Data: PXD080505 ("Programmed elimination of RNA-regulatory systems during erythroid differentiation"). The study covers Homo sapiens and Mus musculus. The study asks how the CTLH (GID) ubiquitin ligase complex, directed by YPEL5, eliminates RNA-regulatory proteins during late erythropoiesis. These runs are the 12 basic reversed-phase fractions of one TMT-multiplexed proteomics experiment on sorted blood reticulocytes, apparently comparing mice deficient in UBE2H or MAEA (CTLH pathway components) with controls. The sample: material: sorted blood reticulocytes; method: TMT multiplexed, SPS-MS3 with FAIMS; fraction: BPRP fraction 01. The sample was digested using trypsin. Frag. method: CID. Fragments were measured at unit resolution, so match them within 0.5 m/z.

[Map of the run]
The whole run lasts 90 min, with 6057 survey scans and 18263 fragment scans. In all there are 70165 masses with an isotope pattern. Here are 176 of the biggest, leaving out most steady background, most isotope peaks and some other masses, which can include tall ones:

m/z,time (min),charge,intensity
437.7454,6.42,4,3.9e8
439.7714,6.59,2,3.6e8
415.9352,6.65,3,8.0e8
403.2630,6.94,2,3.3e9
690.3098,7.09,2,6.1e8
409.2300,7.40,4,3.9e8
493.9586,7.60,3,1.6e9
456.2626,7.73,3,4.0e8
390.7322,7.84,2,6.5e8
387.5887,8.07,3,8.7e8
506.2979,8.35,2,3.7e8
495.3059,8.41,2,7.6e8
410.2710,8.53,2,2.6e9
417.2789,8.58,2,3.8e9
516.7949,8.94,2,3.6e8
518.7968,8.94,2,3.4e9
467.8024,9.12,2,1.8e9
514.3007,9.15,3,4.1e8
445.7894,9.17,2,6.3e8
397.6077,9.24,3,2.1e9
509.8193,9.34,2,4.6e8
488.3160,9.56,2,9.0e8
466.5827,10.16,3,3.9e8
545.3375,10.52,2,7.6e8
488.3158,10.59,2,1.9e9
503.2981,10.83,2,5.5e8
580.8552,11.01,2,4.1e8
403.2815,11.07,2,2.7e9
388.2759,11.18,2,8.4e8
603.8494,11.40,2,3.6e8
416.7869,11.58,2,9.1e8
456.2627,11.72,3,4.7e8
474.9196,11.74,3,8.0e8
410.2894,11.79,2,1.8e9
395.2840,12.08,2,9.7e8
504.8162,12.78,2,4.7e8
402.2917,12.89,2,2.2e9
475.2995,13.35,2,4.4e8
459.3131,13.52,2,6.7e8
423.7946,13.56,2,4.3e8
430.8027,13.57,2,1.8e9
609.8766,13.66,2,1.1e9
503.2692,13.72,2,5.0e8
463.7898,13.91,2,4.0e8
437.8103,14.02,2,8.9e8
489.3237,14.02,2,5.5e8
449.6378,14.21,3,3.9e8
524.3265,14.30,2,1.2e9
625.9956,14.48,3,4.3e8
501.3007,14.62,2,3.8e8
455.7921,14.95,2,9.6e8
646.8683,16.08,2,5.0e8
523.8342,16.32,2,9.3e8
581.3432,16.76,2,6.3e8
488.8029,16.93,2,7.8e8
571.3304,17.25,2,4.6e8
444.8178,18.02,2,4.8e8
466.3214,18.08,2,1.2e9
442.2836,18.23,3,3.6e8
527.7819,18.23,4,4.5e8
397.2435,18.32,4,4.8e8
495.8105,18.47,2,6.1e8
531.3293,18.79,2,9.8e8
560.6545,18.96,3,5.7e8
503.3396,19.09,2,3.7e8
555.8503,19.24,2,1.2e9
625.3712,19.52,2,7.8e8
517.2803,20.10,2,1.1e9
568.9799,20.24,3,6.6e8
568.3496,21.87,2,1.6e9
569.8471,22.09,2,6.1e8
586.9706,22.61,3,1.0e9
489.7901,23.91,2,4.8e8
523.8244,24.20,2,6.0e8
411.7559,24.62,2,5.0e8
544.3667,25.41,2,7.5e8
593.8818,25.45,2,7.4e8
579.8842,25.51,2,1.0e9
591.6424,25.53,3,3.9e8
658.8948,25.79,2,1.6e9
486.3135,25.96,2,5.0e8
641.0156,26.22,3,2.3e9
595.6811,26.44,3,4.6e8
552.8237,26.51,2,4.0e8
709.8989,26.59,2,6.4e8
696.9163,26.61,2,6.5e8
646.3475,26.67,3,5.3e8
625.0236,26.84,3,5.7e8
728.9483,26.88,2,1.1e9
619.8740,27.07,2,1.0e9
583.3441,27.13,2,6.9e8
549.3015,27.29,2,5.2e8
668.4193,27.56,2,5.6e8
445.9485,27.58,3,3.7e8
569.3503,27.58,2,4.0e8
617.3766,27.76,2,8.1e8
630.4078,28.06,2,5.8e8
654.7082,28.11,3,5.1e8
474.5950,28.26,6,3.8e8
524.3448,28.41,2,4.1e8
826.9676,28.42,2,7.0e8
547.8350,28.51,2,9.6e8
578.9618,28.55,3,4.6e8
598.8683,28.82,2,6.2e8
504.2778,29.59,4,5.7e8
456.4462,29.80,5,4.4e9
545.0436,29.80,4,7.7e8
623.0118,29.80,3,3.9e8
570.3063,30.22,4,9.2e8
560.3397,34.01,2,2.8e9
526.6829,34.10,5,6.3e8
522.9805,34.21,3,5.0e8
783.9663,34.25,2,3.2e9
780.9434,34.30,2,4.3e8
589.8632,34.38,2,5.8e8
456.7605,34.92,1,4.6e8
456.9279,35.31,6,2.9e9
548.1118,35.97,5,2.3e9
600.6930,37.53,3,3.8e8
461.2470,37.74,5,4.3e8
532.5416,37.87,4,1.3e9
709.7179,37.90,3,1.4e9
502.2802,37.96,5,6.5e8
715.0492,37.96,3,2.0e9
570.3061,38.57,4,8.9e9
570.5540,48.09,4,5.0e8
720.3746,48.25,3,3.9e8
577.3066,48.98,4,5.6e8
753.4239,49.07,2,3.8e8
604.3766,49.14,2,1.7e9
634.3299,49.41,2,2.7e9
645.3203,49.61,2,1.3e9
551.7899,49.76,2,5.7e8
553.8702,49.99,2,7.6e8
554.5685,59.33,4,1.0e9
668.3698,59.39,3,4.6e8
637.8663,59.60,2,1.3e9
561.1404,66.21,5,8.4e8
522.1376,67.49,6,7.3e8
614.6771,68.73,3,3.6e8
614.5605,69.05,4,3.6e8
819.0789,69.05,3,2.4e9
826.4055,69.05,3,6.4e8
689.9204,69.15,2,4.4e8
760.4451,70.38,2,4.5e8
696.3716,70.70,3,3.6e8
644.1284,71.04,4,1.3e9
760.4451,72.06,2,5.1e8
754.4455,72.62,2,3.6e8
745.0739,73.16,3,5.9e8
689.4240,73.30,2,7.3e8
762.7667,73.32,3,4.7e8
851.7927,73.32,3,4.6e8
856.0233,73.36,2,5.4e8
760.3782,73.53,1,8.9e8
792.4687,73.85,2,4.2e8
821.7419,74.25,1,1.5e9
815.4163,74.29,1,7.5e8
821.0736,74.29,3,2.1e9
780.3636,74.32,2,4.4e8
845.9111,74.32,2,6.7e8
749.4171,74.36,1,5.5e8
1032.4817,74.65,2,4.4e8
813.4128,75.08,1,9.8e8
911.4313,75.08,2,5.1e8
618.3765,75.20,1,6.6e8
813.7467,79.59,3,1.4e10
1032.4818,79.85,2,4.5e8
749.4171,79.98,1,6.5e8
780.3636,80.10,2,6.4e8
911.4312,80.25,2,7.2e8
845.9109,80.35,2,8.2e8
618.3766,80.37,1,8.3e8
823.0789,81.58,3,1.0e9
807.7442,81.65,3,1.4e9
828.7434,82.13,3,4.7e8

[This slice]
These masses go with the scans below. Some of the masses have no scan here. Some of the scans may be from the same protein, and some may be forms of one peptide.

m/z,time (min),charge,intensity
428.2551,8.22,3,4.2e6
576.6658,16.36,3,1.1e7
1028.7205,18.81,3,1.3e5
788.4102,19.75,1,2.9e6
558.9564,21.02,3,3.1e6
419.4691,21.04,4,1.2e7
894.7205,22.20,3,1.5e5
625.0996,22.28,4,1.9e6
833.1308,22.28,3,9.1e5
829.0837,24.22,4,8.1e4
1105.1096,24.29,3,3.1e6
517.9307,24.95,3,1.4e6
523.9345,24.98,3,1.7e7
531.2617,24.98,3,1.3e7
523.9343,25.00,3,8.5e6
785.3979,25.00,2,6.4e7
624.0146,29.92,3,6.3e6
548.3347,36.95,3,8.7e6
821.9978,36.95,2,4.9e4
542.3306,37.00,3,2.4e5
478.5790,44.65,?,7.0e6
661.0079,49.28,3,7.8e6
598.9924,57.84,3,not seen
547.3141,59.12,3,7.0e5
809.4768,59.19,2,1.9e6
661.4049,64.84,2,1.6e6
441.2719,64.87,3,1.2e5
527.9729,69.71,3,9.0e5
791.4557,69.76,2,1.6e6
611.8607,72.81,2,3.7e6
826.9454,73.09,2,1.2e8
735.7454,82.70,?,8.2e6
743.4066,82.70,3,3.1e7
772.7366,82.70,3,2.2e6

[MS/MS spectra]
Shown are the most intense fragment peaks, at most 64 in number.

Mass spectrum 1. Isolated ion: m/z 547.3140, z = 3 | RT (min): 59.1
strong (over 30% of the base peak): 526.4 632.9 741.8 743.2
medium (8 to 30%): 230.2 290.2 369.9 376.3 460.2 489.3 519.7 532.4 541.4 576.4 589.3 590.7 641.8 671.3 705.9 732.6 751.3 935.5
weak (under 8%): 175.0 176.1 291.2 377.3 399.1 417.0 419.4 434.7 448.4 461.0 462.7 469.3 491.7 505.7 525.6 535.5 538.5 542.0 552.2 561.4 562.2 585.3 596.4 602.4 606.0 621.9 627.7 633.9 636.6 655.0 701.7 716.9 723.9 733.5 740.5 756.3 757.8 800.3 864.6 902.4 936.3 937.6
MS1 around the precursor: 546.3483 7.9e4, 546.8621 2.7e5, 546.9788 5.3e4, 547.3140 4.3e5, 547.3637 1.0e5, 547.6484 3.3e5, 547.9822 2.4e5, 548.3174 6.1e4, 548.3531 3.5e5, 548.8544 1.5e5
Sequence: [TMT6plex]-TEELAENILK[TMT6plex], carrying a sodium ion in place of a proton (+21.982 Da) at an undetermined site, high, 90%
Ions assigned: y7(2+) 526.4, b9(2+) 632.9, b3 589.3, prec-18(3+) 541.4, b7(2+) 519.7, y1 376.3, y8(2+) 590.7, y2 489.3, b2 460.2, b8(2+) 576.4, y3 602.4, y1+i 377.3, a3 561.4

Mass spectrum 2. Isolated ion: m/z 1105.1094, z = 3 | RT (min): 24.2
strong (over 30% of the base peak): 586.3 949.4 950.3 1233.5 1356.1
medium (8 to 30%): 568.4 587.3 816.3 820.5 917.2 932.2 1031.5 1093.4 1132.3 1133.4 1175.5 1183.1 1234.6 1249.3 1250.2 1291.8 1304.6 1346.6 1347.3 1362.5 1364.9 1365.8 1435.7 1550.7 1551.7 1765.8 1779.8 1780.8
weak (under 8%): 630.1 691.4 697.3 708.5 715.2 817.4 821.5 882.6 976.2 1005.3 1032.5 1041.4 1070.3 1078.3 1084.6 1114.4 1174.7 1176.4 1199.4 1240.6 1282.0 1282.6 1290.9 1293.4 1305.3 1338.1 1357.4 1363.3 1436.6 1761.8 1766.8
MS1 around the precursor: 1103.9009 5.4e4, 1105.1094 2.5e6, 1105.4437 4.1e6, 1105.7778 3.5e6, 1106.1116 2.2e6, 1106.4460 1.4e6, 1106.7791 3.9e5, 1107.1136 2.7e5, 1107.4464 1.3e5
Sequence: [TMT6plex]-ENSMEEPEEMDSQDAETTNTTEPMDHS, very high, 99%
Ions assigned: y5 586.3, b6 949.4, y11 1233.5, b6+i 950.3, b5 820.5, y9 1031.5, b10 1435.7, b22(2+) 1364.9, y11+i 1234.6, y8 917.2, b13 1765.8, b11 1550.7, b14-18(2+) 932.2, b9 1304.6, y7 816.3, y5+i 587.3, y21(2+) 1183.1, y12 1362.5, b8 1175.5, b11+i 1551.7, b4 691.4, y6-18 697.3, y6 715.2, b13+i 1766.8, y16(2+) 882.6, y9+i 1032.5, y7+i 817.4, b5+i 821.5, y18(2+) 1005.3, b20-18(2+) 1240.6, b8+i 1176.4, b10+i 1436.6, y10-18 1114.4, y13-18(2+) 708.5

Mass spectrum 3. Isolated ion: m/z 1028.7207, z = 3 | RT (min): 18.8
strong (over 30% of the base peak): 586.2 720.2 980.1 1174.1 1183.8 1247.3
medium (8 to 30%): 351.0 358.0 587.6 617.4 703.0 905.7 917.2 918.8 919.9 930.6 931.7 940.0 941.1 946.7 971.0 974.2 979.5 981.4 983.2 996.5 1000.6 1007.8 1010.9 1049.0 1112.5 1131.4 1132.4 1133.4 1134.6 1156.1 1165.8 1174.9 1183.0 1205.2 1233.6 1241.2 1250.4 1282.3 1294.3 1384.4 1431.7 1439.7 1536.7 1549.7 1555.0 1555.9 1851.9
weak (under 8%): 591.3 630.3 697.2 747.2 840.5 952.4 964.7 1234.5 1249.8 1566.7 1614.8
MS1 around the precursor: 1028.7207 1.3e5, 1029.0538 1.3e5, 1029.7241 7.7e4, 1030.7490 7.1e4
Relative to scan 2, the neutral mass is about 229.17 Da lighter. Recurring here: that scan's y5, y11 and y21(2+). Moved by the same mass, divided by the ion's charge: scan 2's b5 to 591.3, b6 to 720.2, b22(2+) to 1250.4.
Sequence: ENSMEEPEEMDSQDAETTNTTEPMDHS, high, 90%
Ions assigned: y21-18(2+) 1174.1, y5 586.2, y22(2+) 1247.3, b6 720.2, y11(2+) 617.4, y21(2+) 1183.0, b22-18(2+) 1241.2, y10 1132.4, y18-18(2+) 996.5, y11 1233.6, y10+i 1133.4, y17(2+) 940.0, y3 or y6(2+) 358.0, b22(2+) 1250.4, y11+i 1234.5, b5 591.3, y6-18 697.2

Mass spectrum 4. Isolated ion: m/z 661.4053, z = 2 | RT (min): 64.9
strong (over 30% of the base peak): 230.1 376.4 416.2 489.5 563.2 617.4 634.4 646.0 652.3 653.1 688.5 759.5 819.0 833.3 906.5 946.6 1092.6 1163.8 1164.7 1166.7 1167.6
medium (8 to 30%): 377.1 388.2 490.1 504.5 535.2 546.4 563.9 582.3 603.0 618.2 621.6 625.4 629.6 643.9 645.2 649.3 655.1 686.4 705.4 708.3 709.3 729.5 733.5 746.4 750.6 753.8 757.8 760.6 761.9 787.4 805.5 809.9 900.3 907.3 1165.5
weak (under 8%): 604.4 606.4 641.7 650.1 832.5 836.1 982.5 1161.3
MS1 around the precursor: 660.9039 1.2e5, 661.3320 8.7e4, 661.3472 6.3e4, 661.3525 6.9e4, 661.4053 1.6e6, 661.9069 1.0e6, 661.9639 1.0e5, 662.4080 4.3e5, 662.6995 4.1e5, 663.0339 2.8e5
Sequence: [TMT6plex]-WFAAQLK[TMT6plex], very high, 99%
Ions assigned: y6 906.5, y4 688.5, b3 634.4, y5 759.5, b5 833.3, y1 376.4, b2 563.2, b1 416.2, y2 489.5, prec-18(2+) 652.3, b6 946.6, y3 617.4, b4 705.4, a1 388.2, a2 535.2, y5+i 760.6, y3+i 618.2, a3 606.4

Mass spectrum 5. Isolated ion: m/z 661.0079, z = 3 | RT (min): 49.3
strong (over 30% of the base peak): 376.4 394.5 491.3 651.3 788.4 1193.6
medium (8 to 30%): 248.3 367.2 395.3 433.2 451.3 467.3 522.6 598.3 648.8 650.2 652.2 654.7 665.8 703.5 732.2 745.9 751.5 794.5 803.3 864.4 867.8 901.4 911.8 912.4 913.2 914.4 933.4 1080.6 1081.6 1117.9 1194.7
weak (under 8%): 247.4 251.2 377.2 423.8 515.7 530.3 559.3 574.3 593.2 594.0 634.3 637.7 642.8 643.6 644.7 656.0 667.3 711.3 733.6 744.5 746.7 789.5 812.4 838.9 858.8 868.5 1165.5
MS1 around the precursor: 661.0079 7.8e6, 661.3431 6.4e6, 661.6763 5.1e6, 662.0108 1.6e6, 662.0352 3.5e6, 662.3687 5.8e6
Sequence: [TMT6plex]-GTFSQ[Deamidated]LSELHC[Carbamidomethyl]DK[TMT6plex], high, 90%
Ions assigned: y3 651.3, y4(2+) 394.5, y2 491.3, y1 376.4, y4 788.4, b9 1193.6, b8 1080.6, b12(2+) 803.3, y5(2+) 451.3, y3+i 652.2, b9+i 1194.7, b11(2+) 745.9, b12-18(2+) 794.5, b6 864.4, b5 751.5, b8+i 1081.6, b7-18(2+) 467.3, b10(2+) 665.8, b6(2+) 433.2, y5 901.4, y1+i 377.2, y4+i 789.5, y3-17 634.3, b6-18(2+) 423.8, y7(2+) 559.3, y6(2+) 515.7

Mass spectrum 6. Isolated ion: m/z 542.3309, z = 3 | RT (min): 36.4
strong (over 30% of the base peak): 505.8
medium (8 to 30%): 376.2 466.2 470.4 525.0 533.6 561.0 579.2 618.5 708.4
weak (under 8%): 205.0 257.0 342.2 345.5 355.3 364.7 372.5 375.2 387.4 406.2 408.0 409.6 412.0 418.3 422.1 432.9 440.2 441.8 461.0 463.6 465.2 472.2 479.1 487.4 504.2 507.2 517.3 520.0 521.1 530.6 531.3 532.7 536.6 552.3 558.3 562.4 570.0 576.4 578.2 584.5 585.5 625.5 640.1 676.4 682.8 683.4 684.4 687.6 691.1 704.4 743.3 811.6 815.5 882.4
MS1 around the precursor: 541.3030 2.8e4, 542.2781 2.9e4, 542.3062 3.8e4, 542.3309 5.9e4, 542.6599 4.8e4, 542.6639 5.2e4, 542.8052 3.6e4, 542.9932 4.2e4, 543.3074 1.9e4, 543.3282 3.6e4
Sequence: none found

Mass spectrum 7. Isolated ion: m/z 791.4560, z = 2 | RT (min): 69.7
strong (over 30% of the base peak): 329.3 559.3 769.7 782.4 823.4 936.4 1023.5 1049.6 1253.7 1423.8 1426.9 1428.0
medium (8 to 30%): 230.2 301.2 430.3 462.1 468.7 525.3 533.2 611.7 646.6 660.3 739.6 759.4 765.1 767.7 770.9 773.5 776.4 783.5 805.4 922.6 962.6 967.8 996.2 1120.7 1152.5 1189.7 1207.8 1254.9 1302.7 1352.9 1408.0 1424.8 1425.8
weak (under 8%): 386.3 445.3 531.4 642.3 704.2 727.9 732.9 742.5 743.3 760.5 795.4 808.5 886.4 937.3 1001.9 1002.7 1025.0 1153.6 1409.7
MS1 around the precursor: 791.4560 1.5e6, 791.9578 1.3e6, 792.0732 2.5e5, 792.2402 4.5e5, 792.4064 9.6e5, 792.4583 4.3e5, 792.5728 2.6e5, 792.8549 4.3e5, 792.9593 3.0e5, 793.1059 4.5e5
Sequence: [TMT6plex]-VTETYLLASLSR, very high, 99%
Ions assigned: y11 1253.7, b6 936.4, y9 1023.5, prec-18(2+) 782.4, b7 1049.6, b1 329.3, b3 559.3, b5 823.4, b4 660.3, y7 759.4, y10 1152.5, b8 1120.7, y8 922.6, y6 646.6, y4 462.1, a1 301.2, b2 430.3, y11+i 1254.9, b10-18 1302.7, b9-18 1189.7, b9 1207.8, y5 533.2, b11 1408.0, b5-18 805.4, a3 531.4, a5 795.4, b4-18 642.3, y7+i 760.5, y4-17 445.3, b6+i 937.3, y10+i 1153.6, y7-17 742.5

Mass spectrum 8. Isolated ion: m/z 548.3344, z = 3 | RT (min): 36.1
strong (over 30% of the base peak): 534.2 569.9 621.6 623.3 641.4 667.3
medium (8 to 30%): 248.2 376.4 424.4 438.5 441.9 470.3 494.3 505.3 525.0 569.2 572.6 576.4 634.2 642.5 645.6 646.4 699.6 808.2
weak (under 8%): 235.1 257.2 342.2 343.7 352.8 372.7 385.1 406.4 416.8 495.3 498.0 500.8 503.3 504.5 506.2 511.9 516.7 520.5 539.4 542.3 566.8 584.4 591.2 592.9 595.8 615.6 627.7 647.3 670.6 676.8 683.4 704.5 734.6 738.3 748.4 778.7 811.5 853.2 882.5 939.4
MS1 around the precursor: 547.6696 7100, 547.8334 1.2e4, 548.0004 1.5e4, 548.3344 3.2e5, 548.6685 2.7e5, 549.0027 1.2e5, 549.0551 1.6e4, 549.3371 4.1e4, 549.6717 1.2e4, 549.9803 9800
Sequence: [TMT6plex]-LQLVQAGQAEK[TMT6plex], high, 90%
Ions assigned: b9(2+) 569.9, b8(2+) 534.2, y2 505.3, y3 576.4, y1 376.4, b6(2+) 441.9, b7(2+) 470.3, b10(2+) 634.2, b4 683.4, b5 811.5, y6(2+) 416.8, b6 882.5, y2+i 506.2, b3 584.4, y4 704.5

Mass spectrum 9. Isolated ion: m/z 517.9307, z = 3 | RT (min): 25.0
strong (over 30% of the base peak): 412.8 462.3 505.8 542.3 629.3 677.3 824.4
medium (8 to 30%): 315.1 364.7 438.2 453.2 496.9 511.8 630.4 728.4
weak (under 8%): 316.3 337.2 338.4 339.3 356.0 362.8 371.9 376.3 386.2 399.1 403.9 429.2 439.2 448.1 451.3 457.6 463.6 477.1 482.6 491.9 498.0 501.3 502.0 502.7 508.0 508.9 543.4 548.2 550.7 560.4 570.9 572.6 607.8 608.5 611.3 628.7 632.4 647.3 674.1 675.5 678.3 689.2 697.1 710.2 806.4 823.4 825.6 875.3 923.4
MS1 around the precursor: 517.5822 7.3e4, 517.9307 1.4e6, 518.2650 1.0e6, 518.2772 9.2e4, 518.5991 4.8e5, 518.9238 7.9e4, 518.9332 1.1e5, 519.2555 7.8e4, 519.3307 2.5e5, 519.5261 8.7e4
Sequence: [TMT6plex]-SC[Carbamidomethyl]AEFVSGS[Dehydrated]QLR, low, 55% or [TMT6plex]-SC[Carbamidomethyl]AEFVS[Dehydrated]GSQLR, very low, 35%
Same sequence; the site is what is uncertain.
Ions assigned, assuming the first: y6 629.3, b6(2+) 462.3, b7(2+) 505.8, b5 824.4, b5(2+) 412.8, y5 542.3, b4 677.3, y8(2+) 438.2, y7 728.4, y7(2+) 364.7, prec-18(3+) 511.8, y6+i 630.4, y6(2+) 315.1, b7-18(2+) 496.9, b6-18(2+) 453.2, b3 548.2, b4+i 678.3, y5+i 543.4, b6 923.4

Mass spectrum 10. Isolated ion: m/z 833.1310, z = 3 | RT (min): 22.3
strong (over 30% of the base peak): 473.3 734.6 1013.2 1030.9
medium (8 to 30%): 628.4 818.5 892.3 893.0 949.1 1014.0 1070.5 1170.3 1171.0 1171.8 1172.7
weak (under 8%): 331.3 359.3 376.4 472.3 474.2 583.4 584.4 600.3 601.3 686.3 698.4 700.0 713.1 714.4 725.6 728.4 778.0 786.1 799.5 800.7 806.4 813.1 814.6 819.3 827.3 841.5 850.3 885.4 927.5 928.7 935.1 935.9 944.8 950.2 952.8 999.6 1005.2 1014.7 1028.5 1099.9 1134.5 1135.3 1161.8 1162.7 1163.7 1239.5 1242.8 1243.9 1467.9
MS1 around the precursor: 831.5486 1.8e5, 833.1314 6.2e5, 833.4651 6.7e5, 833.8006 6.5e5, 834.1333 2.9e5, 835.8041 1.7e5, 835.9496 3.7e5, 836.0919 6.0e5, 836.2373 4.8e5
Sequence: [TMT6plex]-ELQQAQTARPDSTQIQPK[TMT6plex], very high, 99%
Ions assigned: b11(2+) 734.6, y2 473.3, y7 1030.9, b16(2+) 1013.2, b15(2+) 949.1, y17(2+) 1070.5, b9(2+) 628.4, b14(2+) 892.3, y2+i 474.2, y3-17 584.4, b4 728.4, y1 376.4, b5 799.5, b3 600.3, y9 1242.8, b6 927.5, b2 472.3, y4 714.4, b6+i 928.7, y12(2+) 786.1, y9+i 1243.9, a1 331.3, y10(2+) 700.0, b11 1467.9, b7 1028.5

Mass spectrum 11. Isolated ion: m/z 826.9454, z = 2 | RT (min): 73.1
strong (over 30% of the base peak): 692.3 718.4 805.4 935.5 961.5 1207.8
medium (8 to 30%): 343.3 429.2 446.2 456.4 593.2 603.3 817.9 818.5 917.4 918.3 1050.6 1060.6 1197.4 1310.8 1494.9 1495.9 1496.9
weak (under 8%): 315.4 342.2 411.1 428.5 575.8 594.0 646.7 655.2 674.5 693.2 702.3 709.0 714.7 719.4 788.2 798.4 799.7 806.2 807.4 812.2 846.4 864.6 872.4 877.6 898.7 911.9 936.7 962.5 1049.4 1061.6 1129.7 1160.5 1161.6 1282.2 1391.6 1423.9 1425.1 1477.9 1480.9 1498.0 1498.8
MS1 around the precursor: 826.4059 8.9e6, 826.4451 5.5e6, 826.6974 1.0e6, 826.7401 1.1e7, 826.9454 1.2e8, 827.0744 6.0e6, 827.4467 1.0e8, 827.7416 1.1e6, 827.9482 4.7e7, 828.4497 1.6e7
Sequence: [TMT6plex]-LLFDQDVFPSSR, very high, 99%
Ions assigned: b4 718.4, y6 692.3, b6 961.5, y8 935.5, b8 1207.8, y11 1310.8, b7 1060.6, y10 1197.4, b2 456.4, b1 343.3, y4 446.2, prec-18(2+) 817.9, y5 593.2, y9 1050.6, y8-17 918.3, y4-17 429.2, b3 603.3, y8-18 917.4, b4+i 719.4, y6-18 674.5, a1 315.4, y6+i 693.2, y7 807.4, b5 846.4, y5+i 594.0, b6+i 962.5, b10 1391.6, b7+i 1061.6

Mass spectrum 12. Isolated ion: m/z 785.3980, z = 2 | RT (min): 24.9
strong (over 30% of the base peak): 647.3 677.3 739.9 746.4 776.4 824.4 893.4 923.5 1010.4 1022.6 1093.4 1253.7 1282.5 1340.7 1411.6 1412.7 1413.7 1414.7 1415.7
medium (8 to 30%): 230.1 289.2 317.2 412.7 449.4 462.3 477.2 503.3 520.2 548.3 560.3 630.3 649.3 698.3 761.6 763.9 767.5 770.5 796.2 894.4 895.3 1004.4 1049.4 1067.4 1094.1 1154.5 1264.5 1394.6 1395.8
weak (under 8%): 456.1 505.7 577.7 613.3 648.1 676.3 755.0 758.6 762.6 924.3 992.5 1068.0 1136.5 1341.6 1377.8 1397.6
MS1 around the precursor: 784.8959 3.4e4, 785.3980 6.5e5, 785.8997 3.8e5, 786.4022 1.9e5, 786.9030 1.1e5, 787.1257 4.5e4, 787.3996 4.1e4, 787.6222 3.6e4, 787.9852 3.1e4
Sequence: [TMT6plex]-SC[Carbamidomethyl]AEFVSGSQLR, very high, 99%
Ions assigned: b4 677.3, b5 824.4, y8 893.4, b6 923.5, prec-18(2+) 776.4, y11 1253.7, y6 647.3, b7 1010.4, y7 746.4, y9 1022.6, y10 1093.4, b10 1282.5, b11 1395.8, b2 477.2, b3 548.3, y5 560.3, b1 317.2, a4 649.3, a3 520.2, b10-18 1264.5, b9 1154.5, b8-18 1049.4, y8+i 894.4, y6-17 630.3, b8 1067.4, a1 289.2, y4 503.3, y6+i 648.1, b9-18 1136.5, b6+i 924.3, b11-18 1377.8, b7-18 992.5

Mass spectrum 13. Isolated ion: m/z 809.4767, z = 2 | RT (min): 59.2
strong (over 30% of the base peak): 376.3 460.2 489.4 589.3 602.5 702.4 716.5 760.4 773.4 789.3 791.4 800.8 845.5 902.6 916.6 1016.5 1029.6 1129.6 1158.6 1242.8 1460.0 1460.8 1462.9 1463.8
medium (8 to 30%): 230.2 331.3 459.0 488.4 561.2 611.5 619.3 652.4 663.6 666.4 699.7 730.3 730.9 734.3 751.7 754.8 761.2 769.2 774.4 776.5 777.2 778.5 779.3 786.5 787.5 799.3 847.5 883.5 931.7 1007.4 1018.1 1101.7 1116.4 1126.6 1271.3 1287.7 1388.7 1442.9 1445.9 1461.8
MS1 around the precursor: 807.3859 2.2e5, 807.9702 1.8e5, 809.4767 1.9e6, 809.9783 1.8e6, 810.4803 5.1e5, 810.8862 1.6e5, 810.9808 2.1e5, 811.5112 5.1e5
Against scan 1, the neutral mass is about 21.98 Da lighter. The peaks in common include that scan's b2, b3, y1, y2 and y3.
Sequence: [TMT6plex]-TEELAENILK[TMT6plex], very high, 99%
Ions assigned: prec-18(2+) 800.8, y1 376.3, b5 773.4, b3 589.3, y7 1029.6, y2 489.4, y4 716.5, b6 902.6, b7 1016.5, y6 916.6, b4 702.4, b8 1129.6, y5 845.5, y3 602.5, y8 1158.6, b2 460.2, b1 331.3, y9 1287.7, a3 561.2, b5+i 774.4, y6(2+) 459.0

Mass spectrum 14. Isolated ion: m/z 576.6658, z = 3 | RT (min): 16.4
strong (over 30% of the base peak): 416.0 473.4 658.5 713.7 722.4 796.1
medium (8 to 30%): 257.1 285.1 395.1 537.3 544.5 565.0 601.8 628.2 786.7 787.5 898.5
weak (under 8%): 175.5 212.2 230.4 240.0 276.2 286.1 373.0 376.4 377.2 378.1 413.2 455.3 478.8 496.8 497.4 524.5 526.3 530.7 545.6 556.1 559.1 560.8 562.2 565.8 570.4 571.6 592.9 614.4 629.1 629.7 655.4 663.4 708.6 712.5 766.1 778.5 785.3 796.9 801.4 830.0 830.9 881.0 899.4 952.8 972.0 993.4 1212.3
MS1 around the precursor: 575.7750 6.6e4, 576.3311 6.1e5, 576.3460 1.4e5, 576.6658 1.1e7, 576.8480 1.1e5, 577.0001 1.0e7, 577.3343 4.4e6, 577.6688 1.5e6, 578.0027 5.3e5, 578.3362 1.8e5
Sequence: HFQLEQDK[TMT6plex]PK[TMT6plex], very high, 99%
Ions assigned: y8(2+) 722.4, y7(2+) 658.5, y3(2+) 416.0, y9(2+) 796.1, y8-18(2+) 713.7, y2 473.4, b2 285.1, y5(2+) 537.3, a2 257.1, b8(2+) 628.2, y6(2+) 601.8, b3-18 395.1, b7 898.5, y1 376.4, b4 526.3, b5 655.4, b7+i 899.4, y1+i 377.2

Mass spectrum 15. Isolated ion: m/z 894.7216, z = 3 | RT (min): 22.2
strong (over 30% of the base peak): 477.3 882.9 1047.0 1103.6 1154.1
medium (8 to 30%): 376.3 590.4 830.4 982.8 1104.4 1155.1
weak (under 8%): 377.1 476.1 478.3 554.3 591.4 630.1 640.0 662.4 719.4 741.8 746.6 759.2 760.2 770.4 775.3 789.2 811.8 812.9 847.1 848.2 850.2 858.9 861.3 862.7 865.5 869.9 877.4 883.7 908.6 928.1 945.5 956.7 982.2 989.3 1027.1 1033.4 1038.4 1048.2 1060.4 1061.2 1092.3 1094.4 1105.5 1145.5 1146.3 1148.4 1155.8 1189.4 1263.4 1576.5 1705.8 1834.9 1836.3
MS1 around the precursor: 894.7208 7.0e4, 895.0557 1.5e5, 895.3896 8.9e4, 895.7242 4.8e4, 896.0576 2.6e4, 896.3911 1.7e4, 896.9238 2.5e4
Sequence: ISDGQEEADDEEEEEEEEITK[TMT6plex], very high, 99%
Ions assigned: b20(2+) 1154.1, y2 477.3, b19(2+) 1103.6, b18(2+) 1047.0, y1 376.3, y3 590.4, b8 830.4, b17(2+) 982.8, b10 1060.4, y4 719.4, b14 1576.5, b11 1189.4, y2+i 478.3, b7 759.2, y11(2+) 811.8, y15(2+) 1027.1, b19-18(2+) 1094.4, b9 945.5, y1+i 377.1, y3+i 591.4

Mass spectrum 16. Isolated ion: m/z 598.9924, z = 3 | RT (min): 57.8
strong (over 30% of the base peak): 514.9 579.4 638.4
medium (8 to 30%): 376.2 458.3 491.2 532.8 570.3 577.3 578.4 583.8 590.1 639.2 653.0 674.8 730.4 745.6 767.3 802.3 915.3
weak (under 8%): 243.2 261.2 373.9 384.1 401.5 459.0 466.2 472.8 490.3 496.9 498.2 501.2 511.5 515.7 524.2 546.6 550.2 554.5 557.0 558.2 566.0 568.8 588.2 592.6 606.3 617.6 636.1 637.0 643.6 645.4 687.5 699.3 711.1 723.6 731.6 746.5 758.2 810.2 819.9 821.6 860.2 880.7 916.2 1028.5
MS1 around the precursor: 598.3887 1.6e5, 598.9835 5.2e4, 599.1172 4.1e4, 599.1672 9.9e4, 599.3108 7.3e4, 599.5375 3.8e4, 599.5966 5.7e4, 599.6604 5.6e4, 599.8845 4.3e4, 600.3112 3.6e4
Sequence: [TMT6plex]-DNNGTALLEFDK[TMT6plex], very high, 99%
Ions assigned: b9(2+) 579.4, b8(2+) 514.9, y3 638.4, y2 491.2, b7(2+) 458.3, y4 767.3, y1 376.2, b10(2+) 653.0, b9-18(2+) 570.3, b6 802.3, y3+i 639.2, y7(2+) 532.8, y8(2+) 583.8, b8 1028.5

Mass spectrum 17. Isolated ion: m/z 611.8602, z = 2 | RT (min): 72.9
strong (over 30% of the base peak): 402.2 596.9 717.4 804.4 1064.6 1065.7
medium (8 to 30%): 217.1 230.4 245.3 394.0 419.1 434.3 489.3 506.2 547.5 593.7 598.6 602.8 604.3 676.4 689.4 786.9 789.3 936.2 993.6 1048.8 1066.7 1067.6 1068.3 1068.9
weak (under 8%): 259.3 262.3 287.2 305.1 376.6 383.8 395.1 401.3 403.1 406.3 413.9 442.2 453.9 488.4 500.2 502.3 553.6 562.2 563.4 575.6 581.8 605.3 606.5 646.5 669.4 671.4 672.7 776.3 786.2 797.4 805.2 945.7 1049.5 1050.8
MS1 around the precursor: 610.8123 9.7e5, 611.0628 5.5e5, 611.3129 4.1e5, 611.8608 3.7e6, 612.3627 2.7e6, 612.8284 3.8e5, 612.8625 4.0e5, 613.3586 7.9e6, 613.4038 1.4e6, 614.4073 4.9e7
Sequence: [TMT6plex]-GFLGLSPFR, very high, 99%
Ions assigned: b6 804.4, b5 717.4, y3-17 402.2, y6 676.4, prec-18(2+) 602.8, b8 1048.8, a5 689.4, y7 789.3, b3 547.5, y3 419.1, b4 604.3, b2 434.3, y4 506.2, a2 406.3, y3-17+i 403.1, a1 259.3, y3-18 401.3, b4+i 605.3, b1 287.2, y2-17 305.1

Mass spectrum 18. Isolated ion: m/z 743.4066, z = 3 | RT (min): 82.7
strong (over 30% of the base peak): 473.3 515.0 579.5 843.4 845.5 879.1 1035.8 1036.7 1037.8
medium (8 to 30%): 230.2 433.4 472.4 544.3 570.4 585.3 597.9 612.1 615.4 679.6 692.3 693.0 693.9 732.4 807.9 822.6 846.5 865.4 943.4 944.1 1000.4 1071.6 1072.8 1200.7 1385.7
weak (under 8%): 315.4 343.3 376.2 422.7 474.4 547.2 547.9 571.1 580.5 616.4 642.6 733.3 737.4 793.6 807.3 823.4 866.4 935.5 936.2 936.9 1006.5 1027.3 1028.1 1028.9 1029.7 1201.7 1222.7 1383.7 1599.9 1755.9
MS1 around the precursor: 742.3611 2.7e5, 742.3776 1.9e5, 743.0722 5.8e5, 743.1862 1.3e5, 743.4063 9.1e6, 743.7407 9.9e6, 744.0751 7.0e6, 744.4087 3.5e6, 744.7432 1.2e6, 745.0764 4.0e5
Sequence: [TMT6plex]-LELFLPEEYPMAAPK[TMT6plex] with a sodium ion in place of a proton (+21.982 Da) (unlocalised), high, 90%
Ions assigned: y8(2+) 579.5, y13(2+) 879.1, y6 843.4, y2 473.3, b5 845.5, b8(2+) 612.1, b2 472.4, y10(2+) 692.3, b7 1071.6, y14(2+) 943.4, b4 732.4, b5+i 846.5, y12(2+) 822.6, y4 615.4, b3 585.3, y8-18(2+) 570.4, y3 544.3, b9 1385.7, y1 376.2, b11(2+) 807.3, b1 343.3, a1 315.4, y2+i 474.4, y10 1383.7, b4+i 733.3, b8 1222.7, y4+i 616.4, prec-18(3+) 737.4, b13 1755.9, y7 1006.5

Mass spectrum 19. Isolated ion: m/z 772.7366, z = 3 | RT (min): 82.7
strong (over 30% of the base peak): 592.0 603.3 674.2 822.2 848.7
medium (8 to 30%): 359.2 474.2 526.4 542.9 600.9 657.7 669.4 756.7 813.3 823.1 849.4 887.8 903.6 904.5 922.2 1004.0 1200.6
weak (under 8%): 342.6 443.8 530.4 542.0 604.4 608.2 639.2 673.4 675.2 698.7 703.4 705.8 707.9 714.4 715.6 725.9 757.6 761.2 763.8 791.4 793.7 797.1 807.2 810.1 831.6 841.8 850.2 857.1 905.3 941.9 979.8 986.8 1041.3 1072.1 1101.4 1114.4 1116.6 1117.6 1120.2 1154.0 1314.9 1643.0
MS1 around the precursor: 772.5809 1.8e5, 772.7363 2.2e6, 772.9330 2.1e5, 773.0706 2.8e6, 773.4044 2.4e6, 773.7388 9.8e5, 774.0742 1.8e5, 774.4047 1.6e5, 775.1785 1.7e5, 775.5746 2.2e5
Sequence: [TMT6plex]-YYISFPTVLDITAEDPSR, very high, 99%
Ions assigned: b12(2+) 822.2, b13-18(2+) 848.7, y6 674.2, y5 603.3, y4 474.2, b14(2+) 922.2, b5 903.6, y3 359.2, b9(2+) 657.7, b3 669.4, b8 1200.6, b8(2+) 600.9, b5+i 904.5, b12-18(2+) 813.3, y6+i 675.2, y11(2+) 608.2, b10-18(2+) 705.8, y5+i 604.4, y13(2+) 707.9, y10 1116.6, b7 1101.4, b12 1643.0

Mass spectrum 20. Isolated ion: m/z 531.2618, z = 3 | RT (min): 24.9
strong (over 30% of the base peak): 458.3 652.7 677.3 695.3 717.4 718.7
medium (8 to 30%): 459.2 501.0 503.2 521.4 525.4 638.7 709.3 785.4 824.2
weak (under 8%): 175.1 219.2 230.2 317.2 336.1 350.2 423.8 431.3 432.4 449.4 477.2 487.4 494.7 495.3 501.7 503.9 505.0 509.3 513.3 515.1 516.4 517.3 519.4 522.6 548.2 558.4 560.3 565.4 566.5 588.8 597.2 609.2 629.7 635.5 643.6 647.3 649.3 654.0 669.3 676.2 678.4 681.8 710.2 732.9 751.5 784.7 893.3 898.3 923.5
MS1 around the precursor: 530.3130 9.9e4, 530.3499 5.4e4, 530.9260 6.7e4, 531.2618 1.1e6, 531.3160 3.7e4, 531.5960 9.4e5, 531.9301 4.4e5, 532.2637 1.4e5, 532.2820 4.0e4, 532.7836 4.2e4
Sequence: no reliable match

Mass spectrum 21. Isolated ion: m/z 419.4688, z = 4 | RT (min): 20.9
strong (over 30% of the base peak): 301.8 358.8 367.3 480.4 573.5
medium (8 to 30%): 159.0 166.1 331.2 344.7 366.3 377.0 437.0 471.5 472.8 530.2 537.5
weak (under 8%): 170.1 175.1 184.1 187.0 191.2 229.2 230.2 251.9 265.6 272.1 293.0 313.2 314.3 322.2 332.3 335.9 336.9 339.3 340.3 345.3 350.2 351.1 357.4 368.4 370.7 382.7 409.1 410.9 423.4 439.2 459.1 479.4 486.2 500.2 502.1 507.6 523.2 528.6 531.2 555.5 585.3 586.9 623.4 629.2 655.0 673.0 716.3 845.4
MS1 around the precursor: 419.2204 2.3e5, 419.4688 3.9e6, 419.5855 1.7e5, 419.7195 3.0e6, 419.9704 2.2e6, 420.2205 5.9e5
Sequence: [TMT6plex]-HYWEVEVGDRR, very high, 99%
Ions assigned: y8(2+) 480.4, y9(2+) 573.5, b1 367.3, y5(2+) 301.8, b3(2+) 358.8, b2 530.2, y8-18(2+) 471.5, y10(3+) 437.0, b6(2+) 537.5, y2 331.2, y2(2+) 166.1, b5(2+) 472.8, Imm-W 159.0, y6(2+) 366.3, b1+i 368.4, y10(2+) 655.0, b9(2+) 673.0, y1 175.1, b2+i 531.2, a1 339.3, y2-18 313.2, b3 716.3, y4-17 486.2

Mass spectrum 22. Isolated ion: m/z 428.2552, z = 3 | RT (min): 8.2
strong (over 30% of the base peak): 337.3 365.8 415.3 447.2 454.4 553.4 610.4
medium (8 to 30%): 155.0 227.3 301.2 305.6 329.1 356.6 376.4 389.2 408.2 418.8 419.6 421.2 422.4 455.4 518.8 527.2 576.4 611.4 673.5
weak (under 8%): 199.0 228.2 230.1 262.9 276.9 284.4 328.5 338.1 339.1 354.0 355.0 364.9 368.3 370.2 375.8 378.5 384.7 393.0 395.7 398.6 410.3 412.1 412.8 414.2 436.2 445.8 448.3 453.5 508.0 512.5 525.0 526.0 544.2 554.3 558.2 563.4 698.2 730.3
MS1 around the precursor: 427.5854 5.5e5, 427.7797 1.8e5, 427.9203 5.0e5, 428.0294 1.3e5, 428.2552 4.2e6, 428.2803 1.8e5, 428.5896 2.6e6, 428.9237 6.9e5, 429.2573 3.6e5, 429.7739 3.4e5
Sequence: [TMT6plex]-SHVGPEAK[TMT6plex], very high, 99%
Ions assigned: y4(2+) 337.3, b7(2+) or b2 454.4, b4 610.4, y6(2+) 415.3, b3 553.4, y2 447.2, y5(2+) 365.8, y1 376.4, y3 576.4, b6(2+) 418.8, b4(2+) 305.6, b4+i 611.4, y4 673.5, b3+i 554.3, y2+i 448.3

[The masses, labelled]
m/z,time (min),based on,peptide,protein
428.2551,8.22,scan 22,[TMT6plex]-SHVGPEAK[TMT6plex],Klhdc4
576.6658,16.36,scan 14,HFQLEQDK[TMT6plex]PK[TMT6plex],Fasn
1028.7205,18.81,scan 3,ENSMEEPEEMDSQDAETTNTTEPMDHS,Vcpip1
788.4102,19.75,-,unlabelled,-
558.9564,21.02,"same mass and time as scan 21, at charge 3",[TMT6plex]-HYWEVEVGDRR,Btnl10
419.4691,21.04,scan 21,[TMT6plex]-HYWEVEVGDRR,Btnl10
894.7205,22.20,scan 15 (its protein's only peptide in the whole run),ISDGQEEADDEEEEEEEEITK[TMT6plex],Cnpy4 (rests on one peptide)
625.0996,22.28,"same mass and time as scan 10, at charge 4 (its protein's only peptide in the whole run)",[TMT6plex]-ELQQAQTARPDSTQIQPK[TMT6plex],Pih1d1 (rests on one peptide)
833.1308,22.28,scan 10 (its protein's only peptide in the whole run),[TMT6plex]-ELQQAQTARPDSTQIQPK[TMT6plex],Pih1d1 (rests on one peptide)
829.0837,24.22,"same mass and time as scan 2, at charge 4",[TMT6plex]-ENSMEEPEEMDSQDAETTNTTEPMDHS,Vcpip1
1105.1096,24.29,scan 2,[TMT6plex]-ENSMEEPEEMDSQDAETTNTTEPMDHS,Vcpip1
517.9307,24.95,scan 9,[TMT6plex]-SC[Carbamidomethyl]AEFVSGS[Dehydrated]QLR (site uncertain),Atp5pd
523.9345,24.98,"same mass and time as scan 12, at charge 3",[TMT6plex]-SC[Carbamidomethyl]AEFVSGSQLR,Atp5pd
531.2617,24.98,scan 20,unlabelled,-
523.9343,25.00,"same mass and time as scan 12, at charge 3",[TMT6plex]-SC[Carbamidomethyl]AEFVSGSQLR,Atp5pd
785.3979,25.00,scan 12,[TMT6plex]-SC[Carbamidomethyl]AEFVSGSQLR,Atp5pd
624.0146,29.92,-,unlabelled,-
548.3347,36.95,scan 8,[TMT6plex]-LQLVQAGQAEK[TMT6plex],Farsa
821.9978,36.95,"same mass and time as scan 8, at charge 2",[TMT6plex]-LQLVQAGQAEK[TMT6plex],Farsa
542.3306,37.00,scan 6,unlabelled,-
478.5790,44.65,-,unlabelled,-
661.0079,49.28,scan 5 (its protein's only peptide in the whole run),[TMT6plex]-GTFSQ[Deamidated]LSELHC[Carbamidomethyl]DK[TMT6plex],HBD (or a close relative) (rests on one peptide)
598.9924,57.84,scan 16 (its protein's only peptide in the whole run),[TMT6plex]-DNNGTALLEFDK[TMT6plex],Inpp5a (rests on one peptide)
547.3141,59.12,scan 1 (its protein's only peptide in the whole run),[TMT6plex]-TEELAENILK[TMT6plex] with a sodium ion in place of a proton (+21.982 Da); the site is not settled,Haus2 (rests on one peptide)
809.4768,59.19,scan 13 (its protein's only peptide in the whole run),[TMT6plex]-TEELAENILK[TMT6plex],Haus2 (rests on one peptide)
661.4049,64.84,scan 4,[TMT6plex]-WFAAQLK[TMT6plex],Klhdc4
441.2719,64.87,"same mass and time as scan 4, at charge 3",[TMT6plex]-WFAAQLK[TMT6plex],Klhdc4
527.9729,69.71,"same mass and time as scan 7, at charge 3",[TMT6plex]-VTETYLLASLSR,Btnl10
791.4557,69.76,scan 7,[TMT6plex]-VTETYLLASLSR,Btnl10
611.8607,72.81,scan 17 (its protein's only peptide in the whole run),[TMT6plex]-GFLGLSPFR,Haus6 (rests on one peptide)
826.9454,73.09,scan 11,[TMT6plex]-LLFDQDVFPSSR,Btnl10
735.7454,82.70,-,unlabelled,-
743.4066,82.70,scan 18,[TMT6plex]-LELFLPEEYPMAAPK[TMT6plex] with a sodium ion in place of a proton (+21.982 Da) (unlocalised),Ube2n
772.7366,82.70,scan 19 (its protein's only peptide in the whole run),[TMT6plex]-YYISFPTVLDITAEDPSR,Hat1 (rests on one peptide)

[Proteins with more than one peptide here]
- Scans 4 and 22: 2 peptides of Kelch domain-containing protein 4 (Klhdc4, Q921I2). These scans cover residues 342-348 and 549-556 of its 584 residues.
- Scans 7, 11 and 21: 3 peptides of Isoform 2 of Butyrophilin-like protein 10 (Btnl10, Q9JK39-2). These scans cover residues 233-244, 326-337 and 356-366 of its 492 residues.